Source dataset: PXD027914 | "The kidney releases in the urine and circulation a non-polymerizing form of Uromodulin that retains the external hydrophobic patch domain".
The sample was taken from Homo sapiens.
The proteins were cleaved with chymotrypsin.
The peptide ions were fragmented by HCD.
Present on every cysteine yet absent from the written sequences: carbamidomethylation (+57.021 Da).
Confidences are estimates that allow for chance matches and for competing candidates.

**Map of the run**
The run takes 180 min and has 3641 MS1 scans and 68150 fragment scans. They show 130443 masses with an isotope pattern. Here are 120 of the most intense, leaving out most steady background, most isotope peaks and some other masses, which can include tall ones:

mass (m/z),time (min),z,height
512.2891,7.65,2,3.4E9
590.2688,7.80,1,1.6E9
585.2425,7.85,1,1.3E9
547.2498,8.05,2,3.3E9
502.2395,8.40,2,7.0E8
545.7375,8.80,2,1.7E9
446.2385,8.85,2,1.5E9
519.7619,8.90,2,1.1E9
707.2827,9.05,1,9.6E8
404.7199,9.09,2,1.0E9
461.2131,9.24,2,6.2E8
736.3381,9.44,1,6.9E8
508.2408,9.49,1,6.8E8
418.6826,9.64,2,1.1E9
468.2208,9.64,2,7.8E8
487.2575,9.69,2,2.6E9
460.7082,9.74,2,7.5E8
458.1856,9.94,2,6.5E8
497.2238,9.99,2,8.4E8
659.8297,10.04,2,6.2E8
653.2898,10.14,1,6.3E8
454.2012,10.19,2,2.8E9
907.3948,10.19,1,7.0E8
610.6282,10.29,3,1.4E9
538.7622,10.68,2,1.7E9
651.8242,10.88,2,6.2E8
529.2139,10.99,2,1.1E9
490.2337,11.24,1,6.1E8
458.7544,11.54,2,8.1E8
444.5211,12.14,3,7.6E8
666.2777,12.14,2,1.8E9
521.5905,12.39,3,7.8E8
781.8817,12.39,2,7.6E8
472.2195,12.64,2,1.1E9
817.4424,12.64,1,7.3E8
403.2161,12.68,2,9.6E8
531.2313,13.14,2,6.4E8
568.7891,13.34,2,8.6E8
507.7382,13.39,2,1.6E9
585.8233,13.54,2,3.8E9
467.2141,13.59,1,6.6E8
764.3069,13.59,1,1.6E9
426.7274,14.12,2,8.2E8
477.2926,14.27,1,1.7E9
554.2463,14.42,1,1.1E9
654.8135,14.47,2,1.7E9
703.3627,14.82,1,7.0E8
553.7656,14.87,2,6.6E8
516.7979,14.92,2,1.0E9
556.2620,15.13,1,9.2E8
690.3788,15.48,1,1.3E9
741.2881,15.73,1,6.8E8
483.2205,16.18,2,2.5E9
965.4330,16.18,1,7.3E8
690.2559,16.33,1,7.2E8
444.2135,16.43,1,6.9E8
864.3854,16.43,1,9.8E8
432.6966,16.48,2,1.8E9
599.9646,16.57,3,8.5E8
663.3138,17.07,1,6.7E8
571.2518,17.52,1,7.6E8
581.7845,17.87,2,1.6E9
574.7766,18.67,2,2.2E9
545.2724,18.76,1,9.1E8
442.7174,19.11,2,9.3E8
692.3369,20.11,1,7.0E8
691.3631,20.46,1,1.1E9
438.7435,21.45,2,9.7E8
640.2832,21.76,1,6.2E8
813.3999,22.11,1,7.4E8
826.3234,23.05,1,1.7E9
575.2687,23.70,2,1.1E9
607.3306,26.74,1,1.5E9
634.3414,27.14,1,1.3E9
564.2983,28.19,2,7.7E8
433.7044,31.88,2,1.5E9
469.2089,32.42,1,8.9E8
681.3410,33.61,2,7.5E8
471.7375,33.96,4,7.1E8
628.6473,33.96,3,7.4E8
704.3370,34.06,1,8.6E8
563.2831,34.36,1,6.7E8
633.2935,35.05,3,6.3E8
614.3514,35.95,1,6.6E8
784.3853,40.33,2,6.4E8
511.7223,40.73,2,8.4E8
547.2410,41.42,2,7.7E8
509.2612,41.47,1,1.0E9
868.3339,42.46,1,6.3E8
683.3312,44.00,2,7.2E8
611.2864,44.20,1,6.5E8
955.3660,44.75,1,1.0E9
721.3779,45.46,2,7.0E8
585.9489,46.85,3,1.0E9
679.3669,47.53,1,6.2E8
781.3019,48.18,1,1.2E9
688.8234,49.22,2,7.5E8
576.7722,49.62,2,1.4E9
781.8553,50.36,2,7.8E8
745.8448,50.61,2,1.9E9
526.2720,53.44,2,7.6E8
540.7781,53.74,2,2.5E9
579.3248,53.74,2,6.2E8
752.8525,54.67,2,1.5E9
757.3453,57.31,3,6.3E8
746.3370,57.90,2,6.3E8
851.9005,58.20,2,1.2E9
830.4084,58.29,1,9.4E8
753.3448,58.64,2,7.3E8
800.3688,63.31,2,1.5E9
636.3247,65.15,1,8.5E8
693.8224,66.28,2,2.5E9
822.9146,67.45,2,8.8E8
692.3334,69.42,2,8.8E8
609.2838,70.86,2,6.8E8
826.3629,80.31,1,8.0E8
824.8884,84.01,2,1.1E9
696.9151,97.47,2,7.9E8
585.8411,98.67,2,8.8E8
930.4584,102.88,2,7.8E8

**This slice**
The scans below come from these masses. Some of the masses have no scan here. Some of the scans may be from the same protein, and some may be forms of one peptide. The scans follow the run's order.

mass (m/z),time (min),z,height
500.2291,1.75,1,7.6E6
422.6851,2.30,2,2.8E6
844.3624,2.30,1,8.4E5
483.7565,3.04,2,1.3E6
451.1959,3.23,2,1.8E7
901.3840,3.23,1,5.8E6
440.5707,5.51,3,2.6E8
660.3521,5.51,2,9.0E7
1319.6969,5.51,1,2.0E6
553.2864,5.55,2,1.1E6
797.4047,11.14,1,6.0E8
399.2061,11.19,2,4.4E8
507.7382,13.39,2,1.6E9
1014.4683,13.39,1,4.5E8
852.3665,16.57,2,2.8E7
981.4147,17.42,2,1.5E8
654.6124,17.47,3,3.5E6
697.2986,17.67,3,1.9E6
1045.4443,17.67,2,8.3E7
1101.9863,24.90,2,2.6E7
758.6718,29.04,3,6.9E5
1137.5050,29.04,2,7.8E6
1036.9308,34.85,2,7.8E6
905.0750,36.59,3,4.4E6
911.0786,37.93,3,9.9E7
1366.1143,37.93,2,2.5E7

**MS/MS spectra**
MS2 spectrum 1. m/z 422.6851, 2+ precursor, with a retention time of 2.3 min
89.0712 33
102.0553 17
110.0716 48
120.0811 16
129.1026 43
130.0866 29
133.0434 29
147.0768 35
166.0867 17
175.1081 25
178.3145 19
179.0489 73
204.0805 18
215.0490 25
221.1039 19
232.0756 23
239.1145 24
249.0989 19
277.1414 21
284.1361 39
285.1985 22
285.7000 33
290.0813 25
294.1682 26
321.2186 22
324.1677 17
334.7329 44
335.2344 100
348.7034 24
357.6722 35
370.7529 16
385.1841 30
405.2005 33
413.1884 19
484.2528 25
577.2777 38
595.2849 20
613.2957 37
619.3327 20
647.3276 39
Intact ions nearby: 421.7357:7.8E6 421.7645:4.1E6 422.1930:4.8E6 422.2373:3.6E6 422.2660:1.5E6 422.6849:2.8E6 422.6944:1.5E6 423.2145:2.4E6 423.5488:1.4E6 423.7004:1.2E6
Best hit: ACEVTHQ (confidence 99%)
Protein: Immunoglobulin kappa light chain (P0DOX7) (or a close relative)
Peak annotations: E immonium (102.0553) | H immonium (110.0716) | C(cam) immonium (133.0434) | y1 (147.0768) | a2 (204.0805) | b2 (232.0756) | y2 (284.1361) | y3 (385.1841) | y4 (484.2528) | y5-H2O (595.2849) | y5 (613.2957)

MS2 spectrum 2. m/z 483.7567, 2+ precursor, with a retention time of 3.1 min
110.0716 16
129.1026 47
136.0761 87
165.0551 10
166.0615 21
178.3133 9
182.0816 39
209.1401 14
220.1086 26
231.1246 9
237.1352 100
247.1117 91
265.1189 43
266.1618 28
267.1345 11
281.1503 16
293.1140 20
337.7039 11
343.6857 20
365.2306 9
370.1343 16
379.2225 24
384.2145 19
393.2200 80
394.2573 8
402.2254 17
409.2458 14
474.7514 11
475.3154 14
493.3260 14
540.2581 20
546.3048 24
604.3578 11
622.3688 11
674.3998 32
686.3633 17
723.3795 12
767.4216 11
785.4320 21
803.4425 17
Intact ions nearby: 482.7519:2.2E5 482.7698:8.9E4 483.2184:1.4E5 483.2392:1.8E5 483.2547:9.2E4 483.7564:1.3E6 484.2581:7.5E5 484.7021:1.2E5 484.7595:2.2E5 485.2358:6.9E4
Best hit: YEKHKVY (confidence 99%)
Protein: Immunoglobulin kappa light chain (P0DOX7) (or a close relative)
Peak annotations: H immonium (110.0716) | Y immonium (136.0761) | y1 (182.0816) | a2 (265.1189) | int KH (266.1618) | y2 (281.1503) | b2 (293.1140) | y5++ (337.7039) | b5++ (343.6857) | int HKV (365.2306) | b6-H2O++ (384.2145) | b6++ (393.2200) | int KHK (394.2573) | y6++ (402.2254) | y3 (409.2458) | precursor-H2O++ (474.7514) | int KHKV (493.3260) | b4-H2O (540.2581) | y4 (546.3048) | y5 (674.3998) | b5 (686.3633) | b6-H2O (767.4216) | b6 (785.4320) | y6 (803.4425)

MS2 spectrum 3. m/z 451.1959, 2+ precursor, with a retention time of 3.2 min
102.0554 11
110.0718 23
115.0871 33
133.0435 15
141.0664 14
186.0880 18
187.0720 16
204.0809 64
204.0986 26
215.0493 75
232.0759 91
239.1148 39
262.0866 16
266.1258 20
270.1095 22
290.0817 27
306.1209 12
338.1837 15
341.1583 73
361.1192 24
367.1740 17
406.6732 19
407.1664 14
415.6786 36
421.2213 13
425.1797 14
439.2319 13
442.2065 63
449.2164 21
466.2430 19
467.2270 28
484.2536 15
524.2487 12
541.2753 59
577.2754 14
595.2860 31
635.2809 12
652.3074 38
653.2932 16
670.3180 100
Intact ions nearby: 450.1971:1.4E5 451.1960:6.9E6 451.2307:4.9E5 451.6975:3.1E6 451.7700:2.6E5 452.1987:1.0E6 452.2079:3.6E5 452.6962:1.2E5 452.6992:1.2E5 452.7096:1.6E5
Relative to scan 1, this peptide measures about 57.02 Da heavier. Recurring here: scan 1's b2. Shifted by that mass: scan 1's y1 to 204.0986 (y2 here), y2 to 341.1583 (y3 here), y3 to 442.2065 (y4 here), y4 to 541.2753 (y5 here), y5 to 670.3180 (y6 here).
Best hit: ACEVTHQG (confidence 99%)
Protein: Immunoglobulin kappa light chain (P0DOX7) (or a close relative)
Peak annotations: E immonium (102.0554) | H immonium (110.0718) | C(cam) immonium (133.0435) | y2-H2O (186.0880) | y2-NH3 (187.0720) | a2 (204.0809) | y2 (204.0986) | b2 (232.0759) | int TH (239.1148) | int CE-CO (262.0866) | int HQ (266.1258) | int CE (290.0817) | int VTH (338.1837) | y3 (341.1583) | b3 (361.1192) | int THQ (367.1740) | y7-H2O++ (406.6732) | y7-NH3++ (407.1664) | y7++ (415.6786) | y4-NH3 (425.1797) | y4 (442.2065) | int VTHQ (466.2430) | int EVTH (467.2270) | y5-NH3 (524.2487) | y5 (541.2753) | y6-H2O (652.3074) | y6-NH3 (653.2932) | y6 (670.3180)

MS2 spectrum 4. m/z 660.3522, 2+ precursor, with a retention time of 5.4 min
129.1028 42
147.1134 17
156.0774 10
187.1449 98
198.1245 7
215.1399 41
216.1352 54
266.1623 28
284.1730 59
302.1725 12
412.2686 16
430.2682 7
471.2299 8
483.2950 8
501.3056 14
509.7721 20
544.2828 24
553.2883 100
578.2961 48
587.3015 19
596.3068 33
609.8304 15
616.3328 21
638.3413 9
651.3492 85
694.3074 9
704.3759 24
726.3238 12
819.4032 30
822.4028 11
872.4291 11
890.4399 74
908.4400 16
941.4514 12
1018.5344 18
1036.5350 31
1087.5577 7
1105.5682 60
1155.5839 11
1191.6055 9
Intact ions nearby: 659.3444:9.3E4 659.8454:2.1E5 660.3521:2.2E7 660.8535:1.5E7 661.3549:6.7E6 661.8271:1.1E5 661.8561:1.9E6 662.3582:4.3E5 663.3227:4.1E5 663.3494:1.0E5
Best hit: TLSKADYEKHK (confidence 99%)
Protein: Immunoglobulin kappa light chain (P0DOX7) (or a close relative)
Peak annotations: y1-H2O (129.1028) | y1 (147.1134) | a2 (187.1449) | int SK-H2O (198.1245) | b2 (215.1399) | int SK (216.1352) | y2-H2O (266.1623) | y2 (284.1730) | b3 (302.1725) | y3 (412.2686) | b4 (430.2682) | b5-H2O (483.2950) | b5 (501.3056) | y8++ (509.7721) | y9-H2O++ (544.2828) | y9++ (553.2883) | b10-H2O++ (578.2961) | b10++ (587.3015) | y10++ (609.8304) | b6 (616.3328) | precursor-H2O++ (651.3492) | y5 (704.3759) | y6 (819.4032) | y7-H2O (872.4291) | y7 (890.4399) | b8 (908.4400) | y8 (1018.5344) | b9 (1036.5350) | y9-H2O (1087.5577) | y9 (1105.5682) | b10-H2O (1155.5839)

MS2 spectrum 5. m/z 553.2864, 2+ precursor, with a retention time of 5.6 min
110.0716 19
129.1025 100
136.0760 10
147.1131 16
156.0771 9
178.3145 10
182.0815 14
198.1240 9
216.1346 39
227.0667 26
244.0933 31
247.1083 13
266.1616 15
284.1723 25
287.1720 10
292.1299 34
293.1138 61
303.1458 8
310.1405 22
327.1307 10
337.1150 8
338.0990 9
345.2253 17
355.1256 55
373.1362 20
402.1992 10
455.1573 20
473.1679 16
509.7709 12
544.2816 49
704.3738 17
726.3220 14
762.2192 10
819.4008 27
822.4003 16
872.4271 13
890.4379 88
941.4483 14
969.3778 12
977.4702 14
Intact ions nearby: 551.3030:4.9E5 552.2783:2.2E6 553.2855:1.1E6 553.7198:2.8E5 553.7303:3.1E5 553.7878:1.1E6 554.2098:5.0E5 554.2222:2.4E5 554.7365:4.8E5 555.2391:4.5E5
Against scan 4, the neutral mass is about 214.13 Da lighter. Shared peaks include scan 4's y1, y2, y5, y6, y7 and y8++. Moved by the same mass: that scan's b4 to 216.1346 (b2 here), b5 to 287.1720 (b3 here), b6 to 402.1992 (b4 here), b9 to 822.4003 (b7 here).
Best hit: SKADYEKHK (confidence 99%)
Protein: Immunoglobulin kappa light chain (P0DOX7) (or a close relative)
Peak annotations: H immonium (110.0716) | y1-H2O (129.1025) | Y immonium (136.0760) | y1 (147.1131) | b2-H2O (198.1240) | b2 (216.1346) | y2-H2O (266.1616) | y2 (284.1723) | b3 (287.1720) | int YE (293.1138) | b4 (402.1992) | y8++ (509.7709) | precursor-H2O++ (544.2816) | y5 (704.3738) | y6 (819.4008) | b7 (822.4003) | y7-H2O (872.4271) | y7 (890.4379) | b8-H2O (941.4483)

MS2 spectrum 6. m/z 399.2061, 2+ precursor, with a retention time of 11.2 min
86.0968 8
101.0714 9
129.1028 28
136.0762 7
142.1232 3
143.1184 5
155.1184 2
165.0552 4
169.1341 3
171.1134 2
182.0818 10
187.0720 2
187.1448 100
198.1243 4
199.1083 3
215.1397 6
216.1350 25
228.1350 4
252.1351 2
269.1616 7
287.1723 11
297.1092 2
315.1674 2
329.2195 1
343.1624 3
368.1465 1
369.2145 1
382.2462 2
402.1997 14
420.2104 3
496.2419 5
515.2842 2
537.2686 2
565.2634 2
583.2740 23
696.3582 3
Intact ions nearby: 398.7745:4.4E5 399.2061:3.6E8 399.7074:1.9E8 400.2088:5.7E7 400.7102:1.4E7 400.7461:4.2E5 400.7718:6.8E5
Compared with scan 4, the neutral mass is about 522.29 Da lighter. Recurring here: that scan's b2. Shifted by that mass: scan 4's y5 to 182.0818 (y1 here), y6 to 297.1092 (y2 here), y7 to 368.1465 (y3 here), y8 to 496.2419 (y4 here), y9 to 583.2740 (y5 here).
Best hit: TLSKADY (confidence 99%)
Protein: Immunoglobulin kappa light chain (P0DOX7) (or a close relative)
Peak annotations: L/I immonium (86.0968) | Y immonium (136.0762) | y1 (182.0818) | int AD (187.0720) | a2 (187.1448) | int SK-H2O (198.1243) | b2 (215.1397) | int SK (216.1350) | int SKA-H2O (269.1616) | int SKA (287.1723) | y2 (297.1092) | int KAD (315.1674) | int LSK (329.2195) | y3 (368.1465) | int SKAD (402.1997) | y4 (496.2419) | y5-H2O (565.2634) | y5 (583.2740) | y6 (696.3582)

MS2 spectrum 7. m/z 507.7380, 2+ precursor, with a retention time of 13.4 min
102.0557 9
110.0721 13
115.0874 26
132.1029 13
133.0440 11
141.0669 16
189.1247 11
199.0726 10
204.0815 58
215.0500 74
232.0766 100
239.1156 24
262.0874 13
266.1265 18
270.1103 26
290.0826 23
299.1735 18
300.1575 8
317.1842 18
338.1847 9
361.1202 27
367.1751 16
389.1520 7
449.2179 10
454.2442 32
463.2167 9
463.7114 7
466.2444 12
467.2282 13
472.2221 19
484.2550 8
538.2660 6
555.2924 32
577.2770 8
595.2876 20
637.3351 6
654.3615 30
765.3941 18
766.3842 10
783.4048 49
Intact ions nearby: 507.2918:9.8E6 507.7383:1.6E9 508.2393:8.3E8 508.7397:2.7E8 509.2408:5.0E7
Compared with scan 3, the neutral mass is about 113.08 Da heavier. Shared peaks include that scan's b2 and b3. Shifted by that mass: scan 3's y2 to 317.1842 (y3 here), y3 to 454.2442 (y4 here), y4 to 555.2924 (y5 here), y5 to 654.3615 (y6 here), y6 to 783.4048 (y7 here).
Best hit: ACEVTHQGL (confidence 99%)
Protein: Immunoglobulin kappa light chain (P0DOX7) (or a close relative)
Peak annotations: E immonium (102.0557) | H immonium (110.0721) | y1 (132.1029) | C(cam) immonium (133.0440) | y2 (189.1247) | a2 (204.0815) | b2 (232.0766) | int TH (239.1156) | int CE-CO (262.0874) | int HQ (266.1265) | int CE (290.0826) | y3-H2O (299.1735) | y3-NH3 (300.1575) | y3 (317.1842) | int VTH (338.1847) | b3 (361.1202) | int THQ (367.1751) | int CEV (389.1520) | y4 (454.2442) | y8-H2O++ (463.2167) | y8-NH3++ (463.7114) | int VTHQ (466.2444) | int EVTH (467.2282) | y8++ (472.2221) | y5-NH3 (538.2660) | y5 (555.2924) | y6-NH3 (637.3351) | y6 (654.3615) | y7-H2O (765.3941) | y7-NH3 (766.3842) | y7 (783.4048)

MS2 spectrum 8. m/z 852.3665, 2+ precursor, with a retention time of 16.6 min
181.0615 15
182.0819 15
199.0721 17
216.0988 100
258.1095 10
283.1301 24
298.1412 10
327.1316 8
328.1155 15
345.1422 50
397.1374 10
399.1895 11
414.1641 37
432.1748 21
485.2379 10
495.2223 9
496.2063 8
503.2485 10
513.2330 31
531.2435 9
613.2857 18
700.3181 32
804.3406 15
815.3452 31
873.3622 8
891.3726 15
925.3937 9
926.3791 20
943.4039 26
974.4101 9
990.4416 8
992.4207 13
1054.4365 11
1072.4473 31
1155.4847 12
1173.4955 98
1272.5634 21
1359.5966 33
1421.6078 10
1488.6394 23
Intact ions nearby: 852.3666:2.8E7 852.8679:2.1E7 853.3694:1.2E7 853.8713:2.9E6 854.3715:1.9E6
Best hit: SQESVTEQDSKDSTY (confidence 99%)
Protein: Immunoglobulin kappa light chain (P0DOX7) (or a close relative)
Peak annotations: y1 (182.0819) | b2-NH3 (199.0721) | b2 (216.0988) | int QE (258.1095) | y2 (283.1301) | b3-H2O (327.1316) | b3-NH3 (328.1155) | b3 (345.1422) | b4-H2O (414.1641) | b4 (432.1748) | a5 (503.2485) | b5-H2O (513.2330) | b5 (531.2435) | y5 (613.2857) | y6 (700.3181) | y7 (815.3452) | y8-H2O (925.3937) | y8-NH3 (926.3791) | y8 (943.4039) | y9-H2O (1054.4365) | y9 (1072.4473) | y10-H2O (1155.4847) | y10 (1173.4955) | y11 (1272.5634) | y12 (1359.5966) | b13 (1421.6078) | y13 (1488.6394)

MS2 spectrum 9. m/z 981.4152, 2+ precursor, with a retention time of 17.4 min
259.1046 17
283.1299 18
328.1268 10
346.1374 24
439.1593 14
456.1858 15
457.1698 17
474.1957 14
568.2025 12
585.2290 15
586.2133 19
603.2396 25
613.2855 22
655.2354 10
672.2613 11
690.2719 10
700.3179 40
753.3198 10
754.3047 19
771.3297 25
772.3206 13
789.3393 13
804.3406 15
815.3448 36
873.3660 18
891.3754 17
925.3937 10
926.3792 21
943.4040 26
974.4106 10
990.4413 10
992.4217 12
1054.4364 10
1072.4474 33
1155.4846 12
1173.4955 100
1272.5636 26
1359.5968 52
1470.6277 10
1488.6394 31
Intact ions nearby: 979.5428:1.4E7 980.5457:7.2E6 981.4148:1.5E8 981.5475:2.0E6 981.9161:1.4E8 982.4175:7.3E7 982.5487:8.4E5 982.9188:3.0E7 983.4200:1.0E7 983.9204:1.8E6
Against scan 8, the neutral mass is about 258.10 Da heavier. Recurring here: that scan's y6, y7, y8, y9, y10, y11, y12 and y13. Shifted by that mass: that scan's b2 to 474.1957 (b5 here), b3 to 603.2396 (b6 here), b4 to 690.2719 (b7 here), b5 to 789.3393 (b8 here).
Best hit: SGNSQESVTEQDSKDSTY (confidence 99%)
Protein: Immunoglobulin kappa light chain (P0DOX7) (or a close relative)
Peak annotations: b3 (259.1046) | y2 (283.1299) | b4-H2O (328.1268) | b4 (346.1374) | b5-H2O (456.1858) | b5-NH3 (457.1698) | b5 (474.1957) | b6-H2O (585.2290) | b6-NH3 (586.2133) | b6 (603.2396) | y5 (613.2855) | b7-H2O (672.2613) | b7 (690.2719) | y6 (700.3179) | b8-H2O (771.3297) | b8-NH3 (772.3206) | b8 (789.3393) | y7 (815.3448) | b9-NH3 (873.3660) | y8-H2O (925.3937) | y8-NH3 (926.3792) | y8 (943.4040) | y9-H2O (1054.4364) | y9 (1072.4474) | y10-H2O (1155.4846) | y10 (1173.4955) | y11 (1272.5636) | y12 (1359.5968) | y13-H2O (1470.6277) | y13 (1488.6394)

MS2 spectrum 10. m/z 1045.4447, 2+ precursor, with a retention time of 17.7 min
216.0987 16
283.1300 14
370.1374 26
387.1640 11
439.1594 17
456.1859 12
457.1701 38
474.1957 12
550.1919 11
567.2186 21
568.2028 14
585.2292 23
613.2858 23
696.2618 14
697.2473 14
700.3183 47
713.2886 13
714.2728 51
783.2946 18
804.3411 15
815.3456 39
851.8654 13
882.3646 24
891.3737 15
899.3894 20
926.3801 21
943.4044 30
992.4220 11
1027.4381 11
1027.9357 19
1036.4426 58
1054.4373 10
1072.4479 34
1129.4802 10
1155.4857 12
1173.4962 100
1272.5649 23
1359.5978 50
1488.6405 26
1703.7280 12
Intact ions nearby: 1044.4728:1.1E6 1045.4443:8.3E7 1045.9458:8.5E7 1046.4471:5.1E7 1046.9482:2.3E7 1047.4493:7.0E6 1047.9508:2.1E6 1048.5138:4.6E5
Compared with scan 9, the neutral mass is about 128.06 Da heavier. Recurring here: that scan's y6, y7, y8, y9, y10, y11, y12 and y13. Moved by the same mass: that scan's b3 to 387.1640 (b4 here), b4 to 474.1957 (b5 here).
Best hit: QSGNSQESVTEQDSKDSTY (confidence 99%)
Protein: Immunoglobulin kappa light chain (P0DOX7) (or a close relative)
Peak annotations: b2 (216.0987) | y2 (283.1300) | b4-NH3 (370.1374) | b4 (387.1640) | b5-H2O (456.1859) | b5-NH3 (457.1701) | b5 (474.1957) | b6-NH3 (585.2292) | y5 (613.2858) | y6 (700.3183) | b7-H2O (713.2886) | b7-NH3 (714.2728) | y7 (815.3456) | b16-H2O++ (851.8654) | b9-H2O (899.3894) | y8-NH3 (926.3801) | y8 (943.4044) | precursor-H2O++ (1036.4426) | y9-H2O (1054.4373) | y9 (1072.4479) | b11-H2O (1129.4802) | y10-H2O (1155.4857) | y10 (1173.4962) | y11 (1272.5649) | y12 (1359.5978) | y13 (1488.6405) | y15 (1703.7280)

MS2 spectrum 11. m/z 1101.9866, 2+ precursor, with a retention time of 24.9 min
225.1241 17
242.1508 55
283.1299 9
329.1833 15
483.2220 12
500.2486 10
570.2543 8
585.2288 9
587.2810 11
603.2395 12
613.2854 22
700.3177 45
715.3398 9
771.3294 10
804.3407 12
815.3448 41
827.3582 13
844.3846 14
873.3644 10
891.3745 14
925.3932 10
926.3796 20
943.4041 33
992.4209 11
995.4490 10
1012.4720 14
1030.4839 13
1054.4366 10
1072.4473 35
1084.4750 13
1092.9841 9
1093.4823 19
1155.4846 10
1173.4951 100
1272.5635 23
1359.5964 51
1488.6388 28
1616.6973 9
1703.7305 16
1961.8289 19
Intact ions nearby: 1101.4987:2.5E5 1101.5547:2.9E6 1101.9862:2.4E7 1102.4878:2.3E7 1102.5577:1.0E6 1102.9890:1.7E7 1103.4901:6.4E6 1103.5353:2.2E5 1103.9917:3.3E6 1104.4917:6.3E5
Against scan 10, this peptide measures about 113.08 Da heavier. Shared peaks include that scan's y7, y8, y9, y10, y11, y12, y13 and y15. Moved by the same mass: scan 10's b2 to 329.1833 (b3 here), b4 to 500.2486 (b5 here), b5 to 587.2810 (b6 here).
Best hit: LQSGNSQESVTEQDSKDSTY (confidence 99%)
Protein: Immunoglobulin kappa light chain (P0DOX7) (or a close relative)
Peak annotations: b2-NH3 (225.1241) | b2 (242.1508) | y2 (283.1299) | b3 (329.1833) | b5-NH3 (483.2220) | b5 (500.2486) | b6-NH3 (570.2543) | b6 (587.2810) | y5 (613.2854) | y6 (700.3177) | b7 (715.3398) | y7 (815.3448) | b8-NH3 (827.3582) | b8 (844.3846) | y8-H2O (925.3932) | y8-NH3 (926.3796) | y8 (943.4041) | b10-H2O (1012.4720) | b10 (1030.4839) | y9-H2O (1054.4366) | y9 (1072.4473) | precursor-H2O++ (1092.9841) | precursor-NH3++ (1093.4823) | y10-H2O (1155.4846) | y10 (1173.4951) | y11 (1272.5635) | y12 (1359.5964) | y13 (1488.6388) | y14 (1616.6973) | y15 (1703.7305) | y18 (1961.8289)

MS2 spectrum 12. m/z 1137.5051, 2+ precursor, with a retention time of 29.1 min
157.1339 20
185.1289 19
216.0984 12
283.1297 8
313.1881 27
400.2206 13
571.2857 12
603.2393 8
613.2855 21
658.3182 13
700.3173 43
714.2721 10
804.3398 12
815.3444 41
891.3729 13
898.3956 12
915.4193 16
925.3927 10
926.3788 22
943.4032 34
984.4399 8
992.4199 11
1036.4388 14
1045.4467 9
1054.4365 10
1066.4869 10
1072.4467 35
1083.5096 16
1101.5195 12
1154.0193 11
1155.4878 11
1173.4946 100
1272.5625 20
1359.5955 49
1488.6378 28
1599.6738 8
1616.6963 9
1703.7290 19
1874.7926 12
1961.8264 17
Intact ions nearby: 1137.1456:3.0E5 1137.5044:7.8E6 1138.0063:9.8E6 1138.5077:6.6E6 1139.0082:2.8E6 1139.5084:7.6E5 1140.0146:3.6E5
Relative to scan 11, this peptide measures about 71.04 Da heavier. The peaks in common include scan 11's y9, y10, y11, y12, y13, y14, y15 and y18. Shifted by that mass: scan 11's b2 to 313.1881 (b3 here), b3 to 400.2206 (b4 here), b5 to 571.2857 (b6 here), b6 to 658.3182 (b7 here), b8 to 915.4193 (b9 here).
Best hit: ALQSGNSQESVTEQDSKDSTY (confidence 99%)
Protein: Immunoglobulin kappa light chain (P0DOX7) (or a close relative)
Peak annotations: a2 (157.1339) | b2 (185.1289) | int QS (216.0984) | y2 (283.1297) | b3 (313.1881) | b4 (400.2206) | b6 (571.2857) | y5 (613.2855) | b7 (658.3182) | y6 (700.3173) | y7 (815.3444) | b9-NH3 (898.3956) | b9 (915.4193) | y8-H2O (925.3927) | y8-NH3 (926.3788) | y8 (943.4032) | b10-H2O (984.4399) | y19-H2O++ (1036.4388) | y19++ (1045.4467) | y9-H2O (1054.4365) | y9 (1072.4467) | b11-H2O (1083.5096) | b11 (1101.5195) | y10-H2O (1155.4878) | y10 (1173.4946) | y11 (1272.5625) | y12 (1359.5955) | y13 (1488.6378) | y14-NH3 (1599.6738) | y14 (1616.6963) | y15 (1703.7290) | y17 (1874.7926) | y18 (1961.8264)

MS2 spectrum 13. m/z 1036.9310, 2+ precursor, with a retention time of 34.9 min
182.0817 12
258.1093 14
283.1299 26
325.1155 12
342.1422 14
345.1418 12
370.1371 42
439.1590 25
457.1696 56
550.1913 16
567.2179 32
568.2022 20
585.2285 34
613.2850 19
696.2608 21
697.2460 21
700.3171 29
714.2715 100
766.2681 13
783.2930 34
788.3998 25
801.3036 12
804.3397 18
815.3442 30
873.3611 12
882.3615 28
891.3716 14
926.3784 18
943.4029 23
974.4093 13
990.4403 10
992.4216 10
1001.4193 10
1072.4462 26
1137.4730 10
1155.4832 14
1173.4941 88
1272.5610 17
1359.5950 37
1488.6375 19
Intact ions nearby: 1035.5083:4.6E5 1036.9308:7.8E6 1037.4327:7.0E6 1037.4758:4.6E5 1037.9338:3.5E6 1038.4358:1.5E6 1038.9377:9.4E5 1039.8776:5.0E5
Compared with scan 10, the neutral mass is about 17.03 Da lighter. The peaks in common include that scan's y6, y7, y8, y9, y10, y11, y12 and y13. Moved by the same mass: that scan's b4 to 370.1371, b5 to 457.1696.
Best hit: (pyro)-QSGNSQESVTEQDSKDSTY (confidence 99%)
Protein: Immunoglobulin kappa light chain (P0DOX7) (or a close relative)
Peak annotations: y1 (182.0817) | int QE (258.1093) | y2 (283.1299) | a4 (342.1422) | int SQE (345.1418) | b4 (370.1371) | b5-H2O (439.1590) | b5 (457.1696) | b6-H2O (567.2179) | b6-NH3 (568.2022) | b6 (585.2285) | y5 (613.2850) | b7-H2O (696.2608) | b7-NH3 (697.2460) | y6 (700.3171) | b7 (714.2715) | b8-H2O (783.2930) | b8 (801.3036) | y7 (815.3442) | b9-H2O (882.3615) | y8-NH3 (926.3784) | y8 (943.4029) | b10 (1001.4193) | y9 (1072.4462) | y10-H2O (1155.4832) | y10 (1173.4941) | y11 (1272.5610) | y12 (1359.5950) | y13 (1488.6375)

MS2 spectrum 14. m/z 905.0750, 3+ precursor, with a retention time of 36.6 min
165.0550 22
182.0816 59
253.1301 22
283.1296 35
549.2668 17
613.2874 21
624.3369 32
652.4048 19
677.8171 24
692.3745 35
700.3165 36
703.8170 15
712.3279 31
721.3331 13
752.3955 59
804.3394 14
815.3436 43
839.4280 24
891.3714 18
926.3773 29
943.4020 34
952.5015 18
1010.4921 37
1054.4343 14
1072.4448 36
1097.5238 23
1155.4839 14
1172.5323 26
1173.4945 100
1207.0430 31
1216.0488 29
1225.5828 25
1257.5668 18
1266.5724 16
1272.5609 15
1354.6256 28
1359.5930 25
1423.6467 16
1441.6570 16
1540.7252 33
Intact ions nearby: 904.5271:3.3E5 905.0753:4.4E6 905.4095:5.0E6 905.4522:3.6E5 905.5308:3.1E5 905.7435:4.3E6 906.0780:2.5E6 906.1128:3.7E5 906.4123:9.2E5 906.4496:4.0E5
Against scan 12, this peptide measures about 439.21 Da heavier. Recurring here: that scan's y5, y6, y7, y8, y9, y10, y11 and y12. Shifted by that mass: that scan's b2 to 624.3369 (b6 here), b3 to 752.3955 (b7 here), b4 to 839.4280 (b8 here), b6 to 1010.4921 (b10 here), b7 to 1097.5238 (b11 here).
Best hit: KVDN(-nh3)ALQSGNSQESVTEQDSKDSTY (confidence 65%) or none of these (confidence 35%)
Protein: Immunoglobulin kappa light chain (P0DOX7) (or a close relative), if the peptide is right
Peak annotations: y1 (182.0816) | y2 (283.1296) | b11++ (549.2668) | y5 (613.2874) | b6 (624.3369) | b13++ (677.8171) | y6 (700.3165) | b14-H2O++ (712.3279) | b14++ (721.3331) | b7 (752.3955) | y7 (815.3436) | b8 (839.4280) | y8-NH3 (926.3773) | y8 (943.4020) | b10 (1010.4921) | y9-H2O (1054.4343) | y9 (1072.4448) | b11 (1097.5238) | y10-H2O (1155.4839) | b22++ (1172.5323) | y10 (1173.4945) | b23-H2O++ (1207.0430) | b23++ (1216.0488) | b12 (1225.5828) | b24-H2O++ (1257.5668) | b24++ (1266.5724) | y11 (1272.5609) | b13 (1354.6256) | y12 (1359.5930) | b14-H2O (1423.6467) | b14 (1441.6570) | b15 (1540.7252)

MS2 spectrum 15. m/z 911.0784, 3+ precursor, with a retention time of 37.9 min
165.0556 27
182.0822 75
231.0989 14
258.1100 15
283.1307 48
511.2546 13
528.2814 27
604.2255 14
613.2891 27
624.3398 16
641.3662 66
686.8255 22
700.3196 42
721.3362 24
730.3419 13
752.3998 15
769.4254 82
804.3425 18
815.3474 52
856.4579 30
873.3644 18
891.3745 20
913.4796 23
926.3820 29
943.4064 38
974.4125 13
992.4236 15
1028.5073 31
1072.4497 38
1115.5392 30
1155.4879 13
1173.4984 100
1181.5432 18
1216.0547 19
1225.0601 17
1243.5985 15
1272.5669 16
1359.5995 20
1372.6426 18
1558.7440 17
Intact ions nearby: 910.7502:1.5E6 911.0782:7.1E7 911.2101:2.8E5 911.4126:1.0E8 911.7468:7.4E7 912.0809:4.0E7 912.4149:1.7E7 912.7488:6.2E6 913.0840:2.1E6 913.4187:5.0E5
Compared with scan 12, the neutral mass is about 457.22 Da heavier. Shared peaks include that scan's y5, y6, y7, y8, y9, y10, y11 and y12. Shifted by that mass: scan 12's b6 to 1028.5073 (b10 here), b7 to 1115.5392 (b11 here), b9 to 1372.6426 (b13 here), b11 to 1558.7440 (b15 here).
Best hit: KVDNALQSGN(deam)SQESVTEQDSKDSTY (confidence 98%)
Protein: Immunoglobulin kappa light chain (P0DOX7) (or a close relative)
Peak annotations: y1 (182.0822) | int TE (231.0989) | int QE (258.1100) | y2 (283.1307) | b5-NH3 (511.2546) | b5 (528.2814) | y5 (613.2891) | b6-NH3 (624.3398) | b6 (641.3662) | b13++ (686.8255) | y6 (700.3196) | b14-H2O++ (721.3362) | b14++ (730.3419) | b7-NH3 (752.3998) | b7 (769.4254) | y7 (815.3474) | b8 (856.4579) | b9 (913.4796) | y8-NH3 (926.3820) | y8 (943.4064) | b10 (1028.5073) | y9 (1072.4497) | b11 (1115.5392) | y10-H2O (1155.4879) | y10 (1173.4984) | b22++ (1181.5432) | b23-H2O++ (1216.0547) | b23++ (1225.0601) | b12 (1243.5985) | y11 (1272.5669) | y12 (1359.5995) | b13 (1372.6426) | b15 (1558.7440)

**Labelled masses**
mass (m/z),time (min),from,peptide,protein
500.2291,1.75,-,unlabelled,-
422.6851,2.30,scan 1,ACEVTHQ,Immunoglobulin kappa light chain (P0DOX7) (or a close relative)
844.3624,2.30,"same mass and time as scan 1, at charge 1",ACEVTHQ,Immunoglobulin kappa light chain (P0DOX7) (or a close relative)
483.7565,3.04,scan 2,YEKHKVY,Immunoglobulin kappa light chain (P0DOX7) (or a close relative)
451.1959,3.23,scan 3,ACEVTHQG,Immunoglobulin kappa light chain (P0DOX7) (or a close relative)
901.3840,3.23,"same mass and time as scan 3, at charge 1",ACEVTHQG,Immunoglobulin kappa light chain (P0DOX7) (or a close relative)
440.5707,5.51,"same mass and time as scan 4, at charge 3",TLSKADYEKHK,Immunoglobulin kappa light chain (P0DOX7) (or a close relative)
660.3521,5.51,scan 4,TLSKADYEKHK,Immunoglobulin kappa light chain (P0DOX7) (or a close relative)
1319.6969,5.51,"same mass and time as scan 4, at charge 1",TLSKADYEKHK,Immunoglobulin kappa light chain (P0DOX7) (or a close relative)
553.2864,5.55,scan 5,SKADYEKHK,Immunoglobulin kappa light chain (P0DOX7) (or a close relative)
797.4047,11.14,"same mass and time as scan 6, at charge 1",TLSKADY,Immunoglobulin kappa light chain (P0DOX7) (or a close relative)
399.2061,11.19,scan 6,TLSKADY,Immunoglobulin kappa light chain (P0DOX7) (or a close relative)
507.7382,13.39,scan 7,ACEVTHQGL,Immunoglobulin kappa light chain (P0DOX7) (or a close relative)
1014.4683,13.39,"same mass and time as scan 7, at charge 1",ACEVTHQGL,Immunoglobulin kappa light chain (P0DOX7) (or a close relative)
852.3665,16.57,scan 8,SQESVTEQDSKDSTY,Immunoglobulin kappa light chain (P0DOX7) (or a close relative)
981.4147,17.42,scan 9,SGNSQESVTEQDSKDSTY,Immunoglobulin kappa light chain (P0DOX7) (or a close relative)
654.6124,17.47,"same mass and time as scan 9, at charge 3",SGNSQESVTEQDSKDSTY,Immunoglobulin kappa light chain (P0DOX7) (or a close relative)
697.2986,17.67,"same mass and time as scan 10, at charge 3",QSGNSQESVTEQDSKDSTY,Immunoglobulin kappa light chain (P0DOX7) (or a close relative)
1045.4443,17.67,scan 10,QSGNSQESVTEQDSKDSTY,Immunoglobulin kappa light chain (P0DOX7) (or a close relative)
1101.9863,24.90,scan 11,LQSGNSQESVTEQDSKDSTY,Immunoglobulin kappa light chain (P0DOX7) (or a close relative)
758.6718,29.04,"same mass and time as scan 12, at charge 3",ALQSGNSQESVTEQDSKDSTY,Immunoglobulin kappa light chain (P0DOX7) (or a close relative)
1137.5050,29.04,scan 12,ALQSGNSQESVTEQDSKDSTY,Immunoglobulin kappa light chain (P0DOX7) (or a close relative)
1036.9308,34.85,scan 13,(pyro)-QSGNSQESVTEQDSKDSTY,Immunoglobulin kappa light chain (P0DOX7) (or a close relative)
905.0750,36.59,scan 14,KVDN(-nh3)ALQSGNSQESVTEQDSKDSTY (uncertain),"Immunoglobulin kappa light chain (P0DOX7) (or a close relative), if the peptide is right"
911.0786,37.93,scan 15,KVDNALQSGN(deam)SQESVTEQDSKDSTY,Immunoglobulin kappa light chain (P0DOX7) (or a close relative)
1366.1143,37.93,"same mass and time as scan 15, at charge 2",KVDNALQSGN(deam)SQESVTEQDSKDSTY,Immunoglobulin kappa light chain (P0DOX7) (or a close relative)

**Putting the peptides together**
- Scans 1, 2, 3, 4, 5, 6, 7, 8, 9, 10, 11, 12, 13 and 15: 13 peptides of Immunoglobulin kappa light chain (P0DOX7). These scans cover residues 149-173 and 180-201 of its 214 residues. Each could also come from a close relative. Scan 14 may belong here too.